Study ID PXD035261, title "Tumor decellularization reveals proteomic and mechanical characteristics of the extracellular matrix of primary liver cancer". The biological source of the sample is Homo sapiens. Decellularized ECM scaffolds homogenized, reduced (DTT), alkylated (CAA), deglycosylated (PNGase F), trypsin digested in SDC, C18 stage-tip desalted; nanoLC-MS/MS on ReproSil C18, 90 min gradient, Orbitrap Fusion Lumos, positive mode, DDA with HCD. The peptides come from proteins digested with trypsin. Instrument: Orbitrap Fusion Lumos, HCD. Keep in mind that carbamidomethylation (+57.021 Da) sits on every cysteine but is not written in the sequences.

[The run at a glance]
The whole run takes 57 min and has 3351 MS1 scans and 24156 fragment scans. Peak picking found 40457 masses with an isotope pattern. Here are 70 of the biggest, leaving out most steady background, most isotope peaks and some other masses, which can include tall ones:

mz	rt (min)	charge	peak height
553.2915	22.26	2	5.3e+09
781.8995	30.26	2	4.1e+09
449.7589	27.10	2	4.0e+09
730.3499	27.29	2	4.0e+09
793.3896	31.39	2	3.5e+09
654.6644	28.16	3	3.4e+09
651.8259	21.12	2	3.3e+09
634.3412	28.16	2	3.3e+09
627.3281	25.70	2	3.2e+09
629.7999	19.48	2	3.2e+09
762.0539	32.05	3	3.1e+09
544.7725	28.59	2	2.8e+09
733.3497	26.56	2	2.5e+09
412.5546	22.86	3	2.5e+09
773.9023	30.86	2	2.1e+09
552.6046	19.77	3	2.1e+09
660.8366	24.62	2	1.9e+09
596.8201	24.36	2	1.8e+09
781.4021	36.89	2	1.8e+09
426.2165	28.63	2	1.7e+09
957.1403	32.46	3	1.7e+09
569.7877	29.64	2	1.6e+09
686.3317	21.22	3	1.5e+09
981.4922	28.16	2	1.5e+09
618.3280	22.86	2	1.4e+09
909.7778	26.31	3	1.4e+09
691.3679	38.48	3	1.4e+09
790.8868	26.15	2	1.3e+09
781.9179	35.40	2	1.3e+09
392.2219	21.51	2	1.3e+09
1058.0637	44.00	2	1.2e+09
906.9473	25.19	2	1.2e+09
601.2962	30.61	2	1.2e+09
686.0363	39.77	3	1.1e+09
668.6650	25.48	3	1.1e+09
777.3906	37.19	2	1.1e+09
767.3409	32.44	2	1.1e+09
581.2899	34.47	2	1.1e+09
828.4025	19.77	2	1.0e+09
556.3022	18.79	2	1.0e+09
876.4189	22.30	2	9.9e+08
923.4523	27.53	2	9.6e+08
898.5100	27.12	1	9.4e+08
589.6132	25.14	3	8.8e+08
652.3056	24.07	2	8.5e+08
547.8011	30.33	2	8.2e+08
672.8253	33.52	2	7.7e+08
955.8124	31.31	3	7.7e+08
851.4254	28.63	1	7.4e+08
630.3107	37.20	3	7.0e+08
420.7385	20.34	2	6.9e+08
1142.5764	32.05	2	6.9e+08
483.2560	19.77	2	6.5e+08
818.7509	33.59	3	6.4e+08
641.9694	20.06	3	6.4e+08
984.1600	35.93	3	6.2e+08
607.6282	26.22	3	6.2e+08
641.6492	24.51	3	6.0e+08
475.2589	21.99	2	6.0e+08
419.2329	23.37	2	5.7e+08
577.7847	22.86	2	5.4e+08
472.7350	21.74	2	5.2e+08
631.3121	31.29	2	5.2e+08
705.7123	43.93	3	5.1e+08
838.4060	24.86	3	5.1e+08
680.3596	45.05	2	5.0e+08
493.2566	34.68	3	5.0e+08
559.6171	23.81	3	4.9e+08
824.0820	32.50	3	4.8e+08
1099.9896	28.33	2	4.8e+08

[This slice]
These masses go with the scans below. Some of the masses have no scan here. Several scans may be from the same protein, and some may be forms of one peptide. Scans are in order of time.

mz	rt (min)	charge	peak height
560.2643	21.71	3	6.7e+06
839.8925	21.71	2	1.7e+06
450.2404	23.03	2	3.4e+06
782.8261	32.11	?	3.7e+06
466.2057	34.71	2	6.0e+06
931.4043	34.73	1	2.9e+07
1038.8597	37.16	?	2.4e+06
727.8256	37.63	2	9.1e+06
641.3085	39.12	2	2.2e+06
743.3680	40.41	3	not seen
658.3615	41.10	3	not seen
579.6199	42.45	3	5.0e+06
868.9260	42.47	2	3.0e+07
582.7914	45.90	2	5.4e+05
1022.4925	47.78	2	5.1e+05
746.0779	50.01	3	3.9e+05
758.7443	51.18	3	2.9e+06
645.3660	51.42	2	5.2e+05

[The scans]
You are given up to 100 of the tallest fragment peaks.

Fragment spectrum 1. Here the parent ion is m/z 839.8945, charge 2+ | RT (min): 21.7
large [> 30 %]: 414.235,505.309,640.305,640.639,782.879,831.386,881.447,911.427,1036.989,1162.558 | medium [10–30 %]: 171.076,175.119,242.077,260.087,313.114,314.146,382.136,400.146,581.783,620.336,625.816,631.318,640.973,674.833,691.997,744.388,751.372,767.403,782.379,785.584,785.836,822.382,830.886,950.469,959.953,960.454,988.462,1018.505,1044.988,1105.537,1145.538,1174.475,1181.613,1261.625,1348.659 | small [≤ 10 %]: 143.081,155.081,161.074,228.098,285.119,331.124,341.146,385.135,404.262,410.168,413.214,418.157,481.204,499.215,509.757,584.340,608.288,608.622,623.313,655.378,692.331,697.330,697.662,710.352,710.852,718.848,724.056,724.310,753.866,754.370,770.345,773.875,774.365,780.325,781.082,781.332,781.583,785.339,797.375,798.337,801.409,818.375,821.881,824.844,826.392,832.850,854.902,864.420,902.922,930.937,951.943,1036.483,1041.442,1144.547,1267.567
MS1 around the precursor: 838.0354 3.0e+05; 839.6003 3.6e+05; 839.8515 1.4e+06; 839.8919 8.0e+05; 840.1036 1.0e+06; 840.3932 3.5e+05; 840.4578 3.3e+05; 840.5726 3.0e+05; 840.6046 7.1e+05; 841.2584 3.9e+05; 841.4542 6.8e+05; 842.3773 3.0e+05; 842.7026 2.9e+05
Hits: {"DGSASVGSHNFDTTKR": "99%"}
Assigned peaks:
- y1, 175.119
- y3, 404.262
- y4, 505.309
- y5, 620.336
- y6, 767.403
- y7, 881.447
- y8, 1018.505
- y8^2+, 509.757
- y9, 1105.537
- y10, 1162.558
- y10^2+, 581.783
- y11, 1261.625
- y11^2+, 631.318
- y12, 1348.659
- y12^2+, 674.833
- y13^2+, 710.352
- y14^2+, 753.866
- y15^2+, 782.379
- b3, 260.087
- b4, 331.124
- b5, 418.157
- b9, 798.337
- b12, 1174.475
- y7-17, 864.420
- y10-18, 1144.547
- y10-17, 1145.538
- b3-18, 242.077
- b4-18, 313.114
- b5-18, 400.146
- b6-18, 499.215
- b9-18, 780.325
- b11-18, 1041.442
- a9, 770.345
- precursor-18^2+, 830.886
- precursor-17^2+, 831.386
- y13^2+ iso1, 710.852
- y14^2+ iso1, 754.370
- y15^2+ iso1, 782.879

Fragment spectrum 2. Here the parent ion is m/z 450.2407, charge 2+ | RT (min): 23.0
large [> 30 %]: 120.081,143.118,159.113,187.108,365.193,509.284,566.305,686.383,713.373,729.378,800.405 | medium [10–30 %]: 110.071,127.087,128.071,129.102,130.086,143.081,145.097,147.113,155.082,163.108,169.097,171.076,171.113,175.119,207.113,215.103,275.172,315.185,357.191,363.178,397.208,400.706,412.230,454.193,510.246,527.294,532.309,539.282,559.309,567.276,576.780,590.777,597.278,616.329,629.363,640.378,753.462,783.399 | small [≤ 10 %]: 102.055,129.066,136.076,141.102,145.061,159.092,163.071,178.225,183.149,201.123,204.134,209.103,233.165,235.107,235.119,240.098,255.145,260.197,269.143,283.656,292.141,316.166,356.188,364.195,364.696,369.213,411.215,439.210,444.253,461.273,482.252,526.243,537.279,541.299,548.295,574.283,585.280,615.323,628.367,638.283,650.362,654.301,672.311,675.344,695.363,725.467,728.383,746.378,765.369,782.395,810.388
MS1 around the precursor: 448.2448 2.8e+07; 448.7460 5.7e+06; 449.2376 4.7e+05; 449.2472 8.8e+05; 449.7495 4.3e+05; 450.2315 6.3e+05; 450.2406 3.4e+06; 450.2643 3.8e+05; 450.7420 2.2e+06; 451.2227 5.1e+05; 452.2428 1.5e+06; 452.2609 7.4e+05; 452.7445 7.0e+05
Hits: {"VSFGPHAGK": "99%"}
Assigned peaks:
- y1, 147.113
- y2, 204.134
- y3, 275.172
- y4, 412.230
- y5, 509.284
- y5^2+, 255.145
- y6, 566.305
- y6^2+, 283.656
- y7, 713.373
- y7^2+, 357.191
- y8, 800.405
- y8^2+, 400.706
- b2, 187.108
- y1-18, 129.102
- y1-17, 130.086
- y8-18, 782.395
- b2-18, 169.097
- b3-18, 316.166
- a2, 159.113
- internal GPH, 292.141
- internal GPHA, 363.178
- internal FGPH, 439.210
- H immonium, 110.071
- F immonium, 120.081

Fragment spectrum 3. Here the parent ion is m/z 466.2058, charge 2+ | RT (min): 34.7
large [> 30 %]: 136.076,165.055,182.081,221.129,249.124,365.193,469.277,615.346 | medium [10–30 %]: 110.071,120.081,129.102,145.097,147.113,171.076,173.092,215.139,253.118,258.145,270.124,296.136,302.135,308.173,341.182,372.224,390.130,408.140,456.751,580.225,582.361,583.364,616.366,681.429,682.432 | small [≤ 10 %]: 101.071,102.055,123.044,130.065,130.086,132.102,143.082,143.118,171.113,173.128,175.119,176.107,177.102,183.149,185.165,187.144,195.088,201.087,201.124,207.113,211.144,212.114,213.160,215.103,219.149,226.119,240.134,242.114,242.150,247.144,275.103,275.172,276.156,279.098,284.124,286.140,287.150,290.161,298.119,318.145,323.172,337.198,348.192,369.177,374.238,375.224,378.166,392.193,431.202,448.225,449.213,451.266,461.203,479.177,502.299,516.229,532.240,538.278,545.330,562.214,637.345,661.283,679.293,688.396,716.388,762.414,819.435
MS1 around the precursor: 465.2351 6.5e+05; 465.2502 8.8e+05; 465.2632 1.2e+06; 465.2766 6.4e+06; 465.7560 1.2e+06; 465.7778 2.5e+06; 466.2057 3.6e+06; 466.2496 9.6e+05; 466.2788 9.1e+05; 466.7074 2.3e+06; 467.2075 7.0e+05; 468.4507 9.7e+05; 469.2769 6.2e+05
Hits: {"TAEYDVAY": "95%"}
Assigned peaks:
- y1, 182.081
- y2, 253.118
- b2, 173.092
- b3, 302.135
- b5, 580.225
- b6, 679.293
- b3-18, 284.124
- b5-18, 562.214
- b6-18, 661.283
- a2, 145.097
- internal DVA, 286.140
- internal YDV, 378.166
- internal EYD-18, 390.130
- internal EYD, 408.140
- internal AEYD, 479.177
- E immonium, 102.055
- Y immonium, 136.076

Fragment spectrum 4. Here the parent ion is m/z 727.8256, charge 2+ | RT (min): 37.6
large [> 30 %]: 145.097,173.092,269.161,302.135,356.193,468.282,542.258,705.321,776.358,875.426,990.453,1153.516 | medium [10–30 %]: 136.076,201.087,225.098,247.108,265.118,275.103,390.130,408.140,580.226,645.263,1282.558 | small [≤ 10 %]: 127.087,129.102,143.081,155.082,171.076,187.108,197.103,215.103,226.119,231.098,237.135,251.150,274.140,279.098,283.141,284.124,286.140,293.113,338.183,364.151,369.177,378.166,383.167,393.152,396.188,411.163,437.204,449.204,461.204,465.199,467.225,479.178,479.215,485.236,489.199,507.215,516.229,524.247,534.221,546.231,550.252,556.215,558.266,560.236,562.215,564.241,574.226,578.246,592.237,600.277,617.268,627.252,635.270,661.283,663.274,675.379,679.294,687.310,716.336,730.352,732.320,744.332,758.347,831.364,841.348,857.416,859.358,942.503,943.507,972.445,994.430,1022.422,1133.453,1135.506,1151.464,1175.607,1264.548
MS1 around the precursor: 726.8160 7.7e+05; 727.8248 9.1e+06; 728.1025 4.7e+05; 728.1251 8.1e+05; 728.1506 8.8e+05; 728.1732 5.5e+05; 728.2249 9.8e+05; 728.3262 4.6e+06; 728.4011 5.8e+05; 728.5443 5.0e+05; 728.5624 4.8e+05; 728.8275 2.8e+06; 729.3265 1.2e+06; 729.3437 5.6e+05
Compared with scan 3, this peptide measures about 523.24 Da heavier. The peaks in common include scan 3's b2, b3, b5 and b6. Shifted by that mass: scan 3's y1 to 705.321 (y6 here), y2 to 776.358 (y7 here).
Hits: {"TAEYDVAYGESHL": "99%"}
Assigned peaks:
- y2, 269.161
- y3, 356.193
- y4, 485.236
- y5, 542.258
- y6, 705.321
- y7, 776.358
- y8, 875.426
- y9, 990.453
- y10, 1153.516
- y11, 1282.558
- b2, 173.092
- b3, 302.135
- b4, 465.199
- b5, 580.226
- b6, 679.294
- y2-18, 251.150
- y3-18, 338.183
- y4-18, 467.225
- y5-18, 524.247
- y6-18, 687.310
- y7-18, 758.347
- y8-18, 857.416
- y9-18, 972.445
- y10-18, 1135.506
- y11-18, 1264.548
- b2-18, 155.082
- b3-18, 284.124
- b5-18, 562.215
- b6-18, 661.283
- b7-18, 732.320
- a2, 145.097
- a3, 274.140
- a4, 437.204
- internal DV-28, 187.108
- internal SH-28, 197.103
- internal AE, 201.087
- internal DV, 215.103
- internal SH, 225.098
- internal EY-28, 265.118
- internal EY-18, 275.103
- internal YD, 279.098
- internal DVA, 286.140
- internal EY, 293.113
- internal AEY, 364.151
- internal YDV, 378.166
- internal EYD-18, 390.130
- internal EYD, 408.140
- internal GESH, 411.163
- internal YDVA, 449.204
- internal AEYD, 479.178
- Y immonium, 136.076

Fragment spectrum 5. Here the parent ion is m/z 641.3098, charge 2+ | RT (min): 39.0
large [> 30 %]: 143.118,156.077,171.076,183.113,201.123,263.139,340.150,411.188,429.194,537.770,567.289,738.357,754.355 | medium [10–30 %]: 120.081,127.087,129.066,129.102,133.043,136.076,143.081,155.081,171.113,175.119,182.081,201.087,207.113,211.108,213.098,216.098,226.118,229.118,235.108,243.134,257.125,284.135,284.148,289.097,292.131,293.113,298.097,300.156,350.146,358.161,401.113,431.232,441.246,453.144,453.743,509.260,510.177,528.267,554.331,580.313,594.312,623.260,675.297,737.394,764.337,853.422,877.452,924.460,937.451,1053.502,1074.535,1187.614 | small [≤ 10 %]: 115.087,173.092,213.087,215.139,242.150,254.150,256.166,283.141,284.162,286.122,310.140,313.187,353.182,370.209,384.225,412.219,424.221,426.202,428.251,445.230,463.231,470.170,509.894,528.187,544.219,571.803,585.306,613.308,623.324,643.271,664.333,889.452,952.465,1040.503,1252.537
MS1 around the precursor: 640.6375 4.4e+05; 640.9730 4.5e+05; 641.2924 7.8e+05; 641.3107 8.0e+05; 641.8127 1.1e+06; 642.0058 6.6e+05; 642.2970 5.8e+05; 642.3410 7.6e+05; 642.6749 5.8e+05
Hits: {"EVEAVIPDHCI": "99%"}
Assigned peaks:
- y2, 292.131
- y4, 544.219
- y6, 754.355
- y8, 924.460
- y9, 1053.502
- b2, 229.118
- b3, 358.161
- b4, 429.194
- b5, 528.267
- b8, 853.422
- y5-18, 623.260
- b2-18, 211.108
- b3-18, 340.150
- b4-18, 411.188
- a2, 201.123
- internal VEA, 300.156
- internal PDH, 350.146
- internal IPDH, 463.231
- internal PDHC, 510.177
- C(cam) immonium, 133.043

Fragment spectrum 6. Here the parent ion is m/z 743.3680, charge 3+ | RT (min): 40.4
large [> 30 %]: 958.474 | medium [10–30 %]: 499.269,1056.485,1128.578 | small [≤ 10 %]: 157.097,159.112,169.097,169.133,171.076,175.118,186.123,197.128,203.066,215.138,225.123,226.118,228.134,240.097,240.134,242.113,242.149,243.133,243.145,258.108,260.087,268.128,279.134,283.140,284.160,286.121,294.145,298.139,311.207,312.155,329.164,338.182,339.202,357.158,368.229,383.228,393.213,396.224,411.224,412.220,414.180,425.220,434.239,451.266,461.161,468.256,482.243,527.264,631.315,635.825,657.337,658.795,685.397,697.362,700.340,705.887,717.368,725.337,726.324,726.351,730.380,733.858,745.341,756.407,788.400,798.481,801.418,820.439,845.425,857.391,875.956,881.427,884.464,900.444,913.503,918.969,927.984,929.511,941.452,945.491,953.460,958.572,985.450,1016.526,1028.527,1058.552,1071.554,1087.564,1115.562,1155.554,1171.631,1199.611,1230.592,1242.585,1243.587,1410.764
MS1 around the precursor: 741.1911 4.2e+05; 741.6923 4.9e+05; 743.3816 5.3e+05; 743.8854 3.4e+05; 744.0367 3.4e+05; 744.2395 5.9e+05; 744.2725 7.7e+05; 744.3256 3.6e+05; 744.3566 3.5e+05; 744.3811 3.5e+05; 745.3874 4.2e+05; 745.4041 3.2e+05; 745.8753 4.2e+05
Hits: {"SDGNSQGATPAAIEKAVQEAQR": "90%"}
Assigned peaks:
- y1, 175.118
- y5, 631.315
- y6, 730.380
- y7, 801.418
- y8, 929.511
- y9, 1058.552
- y10, 1171.631
- y13, 1410.764
- y13^2+, 705.887
- y14^2+, 756.407
- y16^2+, 820.439
- y17^2+, 884.464
- y18^2+, 927.984
- b2, 203.066
- b3, 260.087
- b5, 461.161
- y17-17^2+, 875.956
- y18-18^2+, 918.969

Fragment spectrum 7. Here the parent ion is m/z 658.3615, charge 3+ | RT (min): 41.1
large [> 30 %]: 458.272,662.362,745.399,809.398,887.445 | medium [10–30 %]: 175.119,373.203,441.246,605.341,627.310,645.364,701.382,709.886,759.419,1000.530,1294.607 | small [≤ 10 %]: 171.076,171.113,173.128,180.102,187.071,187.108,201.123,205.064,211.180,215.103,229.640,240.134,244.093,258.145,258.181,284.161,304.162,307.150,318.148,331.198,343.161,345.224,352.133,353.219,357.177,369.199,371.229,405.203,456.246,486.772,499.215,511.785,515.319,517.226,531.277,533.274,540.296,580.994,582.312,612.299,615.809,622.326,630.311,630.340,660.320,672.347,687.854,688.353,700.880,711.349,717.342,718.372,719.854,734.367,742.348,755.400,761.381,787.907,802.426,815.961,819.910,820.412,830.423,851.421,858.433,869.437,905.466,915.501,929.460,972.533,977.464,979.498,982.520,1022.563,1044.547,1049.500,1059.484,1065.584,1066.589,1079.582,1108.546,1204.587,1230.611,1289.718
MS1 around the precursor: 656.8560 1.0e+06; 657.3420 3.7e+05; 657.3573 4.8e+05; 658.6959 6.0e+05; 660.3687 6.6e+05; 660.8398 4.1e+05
Hits: {"VDQLVEPLGPGLKPPEER": "99%"}
Assigned peaks:
- y1, 175.119
- y2, 304.162
- y5, 627.310
- y6, 755.400
- y9, 1022.563
- y9^2+, 511.785
- y10, 1079.582
- y10^2+, 540.296
- y12, 1289.718
- y12^2+, 645.364
- y13^2+, 709.886
- y14^2+, 759.419
- y15^2+, 815.961
- b2, 215.103
- b3, 343.161
- b4, 456.246
- y6-18^2+, 369.199
- y13-18^2+, 700.880
- a2, 187.108
- y13-18^2+ iso1, 701.382

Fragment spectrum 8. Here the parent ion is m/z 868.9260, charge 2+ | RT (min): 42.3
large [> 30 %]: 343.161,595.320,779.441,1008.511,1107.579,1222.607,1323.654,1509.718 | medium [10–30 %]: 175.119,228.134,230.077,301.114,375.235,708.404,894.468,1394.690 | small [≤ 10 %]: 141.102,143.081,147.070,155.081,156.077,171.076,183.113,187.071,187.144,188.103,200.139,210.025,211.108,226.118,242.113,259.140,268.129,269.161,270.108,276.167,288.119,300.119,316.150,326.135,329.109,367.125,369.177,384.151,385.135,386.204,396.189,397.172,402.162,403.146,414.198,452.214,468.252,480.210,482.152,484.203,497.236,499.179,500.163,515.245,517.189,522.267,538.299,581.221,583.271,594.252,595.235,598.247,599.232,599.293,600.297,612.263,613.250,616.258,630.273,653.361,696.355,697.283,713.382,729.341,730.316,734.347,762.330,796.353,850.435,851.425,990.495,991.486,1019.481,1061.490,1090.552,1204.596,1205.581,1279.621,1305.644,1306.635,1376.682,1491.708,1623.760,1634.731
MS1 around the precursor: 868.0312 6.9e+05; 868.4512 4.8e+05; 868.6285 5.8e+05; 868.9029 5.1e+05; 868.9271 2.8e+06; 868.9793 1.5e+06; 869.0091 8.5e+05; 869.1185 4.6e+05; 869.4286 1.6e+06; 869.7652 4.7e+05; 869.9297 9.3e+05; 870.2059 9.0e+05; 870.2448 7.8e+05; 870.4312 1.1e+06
Hits: {"INDATDVNDALGYVTR": "99%"}
Assigned peaks:
- y1, 175.119
- y2, 276.167
- y3, 375.235
- y4, 538.299
- y5, 595.320
- y6, 708.404
- y7, 779.441
- y8, 894.468
- y9, 1008.511
- y10, 1107.579
- y11, 1222.607
- y12, 1323.654
- y13, 1394.690
- y14, 1509.718
- y15, 1623.760
- b2, 228.134
- b3, 343.161
- b4, 414.198
- b5, 515.245
- b6, 630.273
- b7, 729.341
- y2-17, 259.140
- y9-18, 990.495
- y9-17, 991.486
- y10-17, 1090.552
- y11-18, 1204.596
- y11-17, 1205.581
- y12-18, 1305.644
- y12-17, 1306.635
- y13-18, 1376.682
- y14-18, 1491.708
- b2-17, 211.108
- b3-17, 326.135
- b4-18, 396.189
- b4-17, 397.172
- b5-18, 497.236
- b6-18, 612.263
- b6-17, 613.250
- a2, 200.139
- a4, 386.204
- internal DA, 187.071
- internal ND, 230.077
- internal DAT-18, 270.108
- internal DAT, 288.119
- internal NDA, 301.114
- internal TDV, 316.150
- internal NDAT, 402.162
- internal DATD, 403.146

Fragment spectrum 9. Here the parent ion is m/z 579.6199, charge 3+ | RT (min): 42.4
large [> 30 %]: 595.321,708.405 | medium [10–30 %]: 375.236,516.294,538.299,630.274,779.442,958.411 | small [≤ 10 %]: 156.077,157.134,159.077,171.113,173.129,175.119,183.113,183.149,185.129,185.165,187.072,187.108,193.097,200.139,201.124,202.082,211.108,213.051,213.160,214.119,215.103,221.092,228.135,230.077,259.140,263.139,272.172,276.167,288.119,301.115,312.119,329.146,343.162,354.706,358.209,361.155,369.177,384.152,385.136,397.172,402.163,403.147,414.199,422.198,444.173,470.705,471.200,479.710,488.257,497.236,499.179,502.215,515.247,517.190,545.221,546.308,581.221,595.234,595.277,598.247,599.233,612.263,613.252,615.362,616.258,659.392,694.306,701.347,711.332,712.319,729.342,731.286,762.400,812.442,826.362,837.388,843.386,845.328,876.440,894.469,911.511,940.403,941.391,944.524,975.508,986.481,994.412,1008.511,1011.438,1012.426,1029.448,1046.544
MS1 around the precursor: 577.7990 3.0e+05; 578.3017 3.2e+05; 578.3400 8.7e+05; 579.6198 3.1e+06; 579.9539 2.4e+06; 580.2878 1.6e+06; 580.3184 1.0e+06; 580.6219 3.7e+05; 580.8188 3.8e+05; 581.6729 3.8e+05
Same neutral mass as scan 8, in a different charge state and at about the same time. Recurring here: that scan's y2, y3, y4, y5, y6, y7, y8 and y9.
Hits: {"INDATDVNDALGYVTR": "99%"}
Assigned peaks:
- y1, 175.119
- y2, 276.167
- y3, 375.236
- y4, 538.299
- y5, 595.321
- y6, 708.405
- y6^2+, 354.706
- y7, 779.442
- y8, 894.469
- y9, 1008.511
- b2, 228.135
- b3, 343.162
- b4, 414.199
- b5, 515.247
- b6, 630.274
- b7, 729.342
- b8, 843.386
- b9, 958.411
- b10, 1029.448
- y2-17, 259.140
- y3-17, 358.209
- b2-17, 211.108
- b4-17, 397.172
- b5-18, 497.236
- b6-18, 612.263
- b6-17, 613.252
- b7-18, 711.332
- b7-17, 712.319
- b8-17, 826.362
- b9-18, 940.403
- b9-17, 941.391
- b10-18, 1011.438
- b10-17, 1012.426
- a2, 200.139
- a7, 701.347
- internal AL-28, 157.134
- internal DA-28, 159.077
- internal LG, 171.113
- internal VT-28, 173.129
- internal VT-18, 183.113
- internal AL, 185.129
- internal DA, 187.072
- internal DV-28, 187.108
- internal GY-28, 193.097
- internal VT, 201.124
- internal ND-28, 202.082
- internal VN, 214.119
- internal DV, 215.103
- internal GY, 221.092
- internal ND, 230.077
- internal YV, 263.139
- internal DAT, 288.119
- internal NDA, 301.115
- internal DVN, 329.146
- internal NDAT, 402.163
- internal DATD, 403.147
- internal DVND, 444.173

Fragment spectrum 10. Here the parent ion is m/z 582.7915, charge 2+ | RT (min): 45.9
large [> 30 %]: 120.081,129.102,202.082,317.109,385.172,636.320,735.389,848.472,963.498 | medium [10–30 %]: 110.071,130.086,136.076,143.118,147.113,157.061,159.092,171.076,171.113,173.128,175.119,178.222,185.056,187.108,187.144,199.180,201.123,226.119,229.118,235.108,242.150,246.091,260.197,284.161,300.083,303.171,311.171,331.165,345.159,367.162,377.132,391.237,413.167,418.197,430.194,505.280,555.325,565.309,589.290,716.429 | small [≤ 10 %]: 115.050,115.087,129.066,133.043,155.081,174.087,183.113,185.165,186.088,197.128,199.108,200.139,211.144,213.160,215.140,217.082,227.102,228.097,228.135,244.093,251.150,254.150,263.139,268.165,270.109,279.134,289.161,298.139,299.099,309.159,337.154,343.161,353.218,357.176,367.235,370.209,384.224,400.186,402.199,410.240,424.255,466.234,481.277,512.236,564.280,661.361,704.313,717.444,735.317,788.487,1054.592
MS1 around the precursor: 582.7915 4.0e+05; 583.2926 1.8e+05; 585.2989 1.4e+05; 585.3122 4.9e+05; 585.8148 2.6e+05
Hits: {"SNDLVMNMLK": "99%"}
Assigned peaks:
- y1, 147.113
- y2, 260.197
- y3, 391.237
- y4, 505.280
- y5, 636.320
- y6, 735.389
- y7, 848.472
- y8, 963.498
- b2, 202.082
- b3, 317.109
- b4, 430.194
- y1-18, 129.102
- y1-17, 130.086
- b2-17, 185.056
- b3-18, 299.099
- b3-17, 300.083
- b4-17, 413.167
- b5-17, 512.236
- a2, 174.087
- a4, 402.199
- internal NDL, 343.161
- internal VMN, 345.159
- internal MNM, 377.132

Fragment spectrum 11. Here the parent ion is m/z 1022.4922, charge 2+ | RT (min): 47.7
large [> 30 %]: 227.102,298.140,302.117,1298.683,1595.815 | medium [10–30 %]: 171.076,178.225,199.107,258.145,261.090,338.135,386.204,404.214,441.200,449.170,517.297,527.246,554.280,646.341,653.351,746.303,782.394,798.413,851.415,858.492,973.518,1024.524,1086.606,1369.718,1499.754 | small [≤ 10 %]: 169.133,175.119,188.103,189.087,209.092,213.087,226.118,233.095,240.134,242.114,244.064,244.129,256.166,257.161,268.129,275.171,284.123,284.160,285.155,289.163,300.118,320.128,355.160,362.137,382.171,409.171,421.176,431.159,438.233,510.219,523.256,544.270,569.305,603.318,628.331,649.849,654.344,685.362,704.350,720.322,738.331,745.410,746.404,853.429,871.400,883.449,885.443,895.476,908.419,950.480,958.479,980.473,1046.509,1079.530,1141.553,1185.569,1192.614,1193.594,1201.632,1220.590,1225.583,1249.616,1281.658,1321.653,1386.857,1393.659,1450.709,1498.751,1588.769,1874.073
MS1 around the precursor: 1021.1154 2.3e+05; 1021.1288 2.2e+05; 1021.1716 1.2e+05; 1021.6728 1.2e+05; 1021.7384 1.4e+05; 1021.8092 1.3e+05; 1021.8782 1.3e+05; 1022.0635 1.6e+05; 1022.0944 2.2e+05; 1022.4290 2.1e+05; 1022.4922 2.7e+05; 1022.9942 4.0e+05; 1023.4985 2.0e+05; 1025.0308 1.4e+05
Hits: {"STMEPEAPDLDLVEIEQK": "99%"}
Assigned peaks:
- y2, 275.171
- y3, 404.214
- y4, 517.297
- y5, 646.341
- y6, 745.410
- y7, 858.492
- y8, 973.518
- y9, 1086.606
- y10, 1201.632
- y11, 1298.683
- y11^2+, 649.849
- y12, 1369.718
- y12^2+, 685.362
- y13, 1498.751
- y14, 1595.815
- y14^2+, 798.413
- b2, 189.087
- b3, 320.128
- b4, 449.170
- b7, 746.303
- y2-18, 257.161
- y2-17, 258.145
- y3-18, 386.204
- y5-18, 628.331
- y11-17, 1281.658
- b2-18, 171.076
- b3-18, 302.117
- b4-18, 431.159
- a4, 421.176
- internal EP-28, 199.107
- internal EP-18, 209.092
- internal PD, 213.087
- internal EP, 227.102
- internal TM, 233.095
- internal ME, 261.090
- internal APD, 284.123
- internal PEA, 298.140
- internal TME, 362.137
- internal PDLD, 441.200
- internal PEAPD, 510.219
- internal PDLDL, 554.280
- internal PDLDLV, 653.351
- y13 iso1, 1499.754

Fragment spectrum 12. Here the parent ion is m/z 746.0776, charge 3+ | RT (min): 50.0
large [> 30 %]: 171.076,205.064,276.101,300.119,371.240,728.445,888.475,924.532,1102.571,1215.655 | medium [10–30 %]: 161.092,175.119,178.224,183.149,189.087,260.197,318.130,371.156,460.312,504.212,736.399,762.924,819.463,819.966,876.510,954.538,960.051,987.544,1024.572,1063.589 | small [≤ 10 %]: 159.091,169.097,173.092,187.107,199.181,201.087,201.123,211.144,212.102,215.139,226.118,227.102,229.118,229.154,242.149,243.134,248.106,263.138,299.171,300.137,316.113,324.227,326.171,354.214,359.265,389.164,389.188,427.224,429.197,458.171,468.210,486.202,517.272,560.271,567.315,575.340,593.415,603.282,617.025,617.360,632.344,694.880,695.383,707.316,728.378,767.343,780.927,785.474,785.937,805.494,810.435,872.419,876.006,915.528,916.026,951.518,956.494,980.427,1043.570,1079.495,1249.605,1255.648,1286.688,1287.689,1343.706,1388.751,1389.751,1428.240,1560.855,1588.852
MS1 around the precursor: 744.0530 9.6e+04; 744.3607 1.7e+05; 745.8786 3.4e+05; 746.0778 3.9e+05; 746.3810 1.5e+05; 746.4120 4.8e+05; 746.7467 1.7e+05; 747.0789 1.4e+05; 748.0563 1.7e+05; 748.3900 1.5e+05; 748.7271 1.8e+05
Hits: {"STQ(+0.98)APLIIRPDSGNPLDTVLK": "99%"}
Assigned peaks:
- y2, 260.197
- y3, 359.265
- y4, 460.312
- y5, 575.340
- y7, 785.474
- y10, 1043.570
- y12, 1255.648
- y14^2+, 762.924
- y15^2+, 819.463
- y16^2+, 876.006
- y17^2+, 924.532
- y18^2+, 960.051
- y19^2+, 1024.572
- b2, 189.087
- b3, 318.130
- b4, 389.164
- y17-18^2+, 915.528
- y17-17^2+, 916.026
- b2-18, 171.076
- b3-18, 300.119
- b4-18, 371.156
- b5-18, 468.210
- a2, 161.092
- internal PLI, 324.227
- internal PLD, 326.171
- internal PLIIR, 593.415
- y15^2+ iso1, 819.966

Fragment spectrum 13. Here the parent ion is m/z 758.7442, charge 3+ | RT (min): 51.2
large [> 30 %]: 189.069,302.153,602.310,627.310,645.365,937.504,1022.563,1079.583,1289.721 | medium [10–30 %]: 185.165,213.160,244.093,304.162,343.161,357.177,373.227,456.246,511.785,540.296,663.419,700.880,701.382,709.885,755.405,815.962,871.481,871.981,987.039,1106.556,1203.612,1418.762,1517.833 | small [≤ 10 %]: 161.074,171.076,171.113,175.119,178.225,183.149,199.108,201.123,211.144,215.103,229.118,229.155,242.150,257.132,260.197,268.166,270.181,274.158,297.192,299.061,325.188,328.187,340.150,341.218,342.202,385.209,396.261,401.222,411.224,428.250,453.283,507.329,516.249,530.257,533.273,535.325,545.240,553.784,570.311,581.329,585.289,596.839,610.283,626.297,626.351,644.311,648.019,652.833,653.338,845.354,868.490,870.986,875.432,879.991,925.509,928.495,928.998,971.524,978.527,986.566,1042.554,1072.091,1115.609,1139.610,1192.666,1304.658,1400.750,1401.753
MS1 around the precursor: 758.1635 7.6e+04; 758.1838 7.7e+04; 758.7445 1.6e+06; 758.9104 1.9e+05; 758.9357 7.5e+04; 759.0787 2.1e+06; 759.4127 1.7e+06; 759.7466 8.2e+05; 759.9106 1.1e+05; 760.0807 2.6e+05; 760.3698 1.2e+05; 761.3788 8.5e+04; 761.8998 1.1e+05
Relative to scan 7, this peptide measures about 301.15 Da heavier. Shared peaks include scan 7's y9, y9^2+, y10, y10^2+, y12, y12^2+, y13^2+ and y15^2+. Moved by the same mass: scan 7's b2 to 516.249 (b5 here), b3 to 644.311 (b6 here).
Hits: {"MGLVDQLVEPLGPGLKPPEER": "99%"}
Assigned peaks:
- y1, 175.119
- y2, 304.162
- y4, 530.257
- y5, 627.310
- y6, 755.405
- y7, 868.490
- y8, 925.509
- y9, 1022.563
- y9^2+, 511.785
- y10, 1079.583
- y10^2+, 540.296
- y11, 1192.666
- y11^2+, 596.839
- y12, 1289.721
- y12^2+, 645.365
- y13, 1418.762
- y13^2+, 709.885
- y14, 1517.833
- y15^2+, 815.962
- y16^2+, 879.991
- y17^2+, 937.504
- y18^2+, 987.039
- y20^2+, 1072.091
- b2, 189.069
- b3, 302.153
- b4, 401.222
- b5, 516.249
- b6, 644.311
- y5-17, 610.283
- y13-18, 1400.750
- y13-18^2+, 700.880
- y16-18^2+, 870.986
- y16-17^2+, 871.481
- y17-18^2+, 928.495
- y17-17^2+, 928.998
- y18-17^2+, 978.527
- b6-18, 626.297
- a2, 161.074
- a3, 274.158
- a4, 373.227
- internal GL, 171.113
- internal PL-28, 183.149
- internal LV-28, 185.165
- internal VE-28, 201.123
- internal PL, 211.144
- internal LV, 213.160
- internal VD, 215.103
- internal VE, 229.118
- internal QL, 242.150
- internal DQ, 244.093
- internal PLG, 268.166
- internal GLV, 270.181
- internal LGPG, 325.188
- internal LVD, 328.187
- internal QLV, 341.218
- internal LVE, 342.202
- internal VDQ, 343.161
- internal DQL, 357.177
- internal GLVD, 385.209
- internal PGLK, 396.261
- internal LVDQ, 456.246
- internal PLGPGL, 535.325
- y13-18^2+ iso1, 701.382
- y16-17^2+ iso1, 871.981
- y13-18 iso1, 1401.753

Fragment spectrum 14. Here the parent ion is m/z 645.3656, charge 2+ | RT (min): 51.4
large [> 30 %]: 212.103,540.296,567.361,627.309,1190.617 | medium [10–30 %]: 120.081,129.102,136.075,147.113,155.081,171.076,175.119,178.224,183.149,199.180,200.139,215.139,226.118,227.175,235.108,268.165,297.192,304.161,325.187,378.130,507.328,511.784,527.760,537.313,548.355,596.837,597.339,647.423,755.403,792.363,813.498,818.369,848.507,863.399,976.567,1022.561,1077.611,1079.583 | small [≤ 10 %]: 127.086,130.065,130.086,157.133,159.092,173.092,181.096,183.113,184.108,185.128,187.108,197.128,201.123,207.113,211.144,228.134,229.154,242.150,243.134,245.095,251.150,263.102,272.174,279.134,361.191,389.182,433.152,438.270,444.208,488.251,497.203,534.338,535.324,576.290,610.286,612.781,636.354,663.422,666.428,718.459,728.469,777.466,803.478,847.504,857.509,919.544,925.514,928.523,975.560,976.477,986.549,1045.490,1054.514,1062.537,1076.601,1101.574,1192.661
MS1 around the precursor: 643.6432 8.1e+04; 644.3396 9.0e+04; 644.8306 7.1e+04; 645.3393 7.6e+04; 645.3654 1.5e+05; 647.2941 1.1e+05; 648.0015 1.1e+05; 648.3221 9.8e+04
Against scan 7, this peptide measures about 683.35 Da lighter. Recurring here: that scan's y1, y2, y5, y6, y9, y9^2+, y10 and y10^2+.
Hits: {"PLGPGLKPPEER": "99%"}
Assigned peaks:
- y1, 175.119
- y2, 304.161
- y5, 627.309
- y6, 755.403
- y8, 925.514
- y9, 1022.561
- y9^2+, 511.784
- y10, 1079.583
- y10^2+, 540.296
- y11, 1192.661
- y11^2+, 596.837
- b2, 211.144
- b3, 268.165
- b6, 535.324
- b7, 663.422
- y5-17, 610.286
- a2, 183.149
- a6, 507.328
- precursor-18^2+, 636.354
- internal GPG, 212.103
- internal LGPG, 325.187
- y11^2+ iso1, 597.339

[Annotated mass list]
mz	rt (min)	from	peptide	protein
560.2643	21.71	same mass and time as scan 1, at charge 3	DGSASVGSHNFDTTKR	COL6A1
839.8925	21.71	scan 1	DGSASVGSHNFDTTKR	COL6A1
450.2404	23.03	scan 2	VSFGPHAGK	RPL14
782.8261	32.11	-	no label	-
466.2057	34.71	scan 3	TAEYDVAY	COL6A1
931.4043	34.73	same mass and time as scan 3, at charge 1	TAEYDVAY	COL6A1
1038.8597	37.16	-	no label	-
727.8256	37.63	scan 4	TAEYDVAYGESHL	COL6A1
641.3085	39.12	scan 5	EVEAVIPDHCI	HADHA
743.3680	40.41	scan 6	SDGNSQGATPAAIEKAVQEAQR	COL6A1
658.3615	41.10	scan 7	VDQLVEPLGPGLKPPEER	HADHA
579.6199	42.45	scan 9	INDATDVNDALGYVTR	COL6A1
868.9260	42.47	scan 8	INDATDVNDALGYVTR	COL6A1
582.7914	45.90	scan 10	SNDLVMNMLK	FBP1
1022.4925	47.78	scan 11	STMEPEAPDLDLVEIEQK	SNX9
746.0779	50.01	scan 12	STQ(+0.98)APLIIRPDSGNPLDTVLK	NAMPT
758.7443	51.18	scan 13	MGLVDQLVEPLGPGLKPPEER	HADHA
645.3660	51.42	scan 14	PLGPGLKPPEER	HADHA

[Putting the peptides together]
- Scans 1, 3, 4, 6, 8 and 9: 5 peptides of Collagen alpha-1(VI) chain (COL6A1, P12109). These scans cover residues 835-850, 910-925, 943-964 and 991-1003 of its 1028 residues.
- Scans 5, 7, 13 and 14: 4 peptides of Trifunctional enzyme subunit alpha, mitochondrial (HADHA, P40939). These scans cover residues 215-235 and 461-471 of its 763 residues.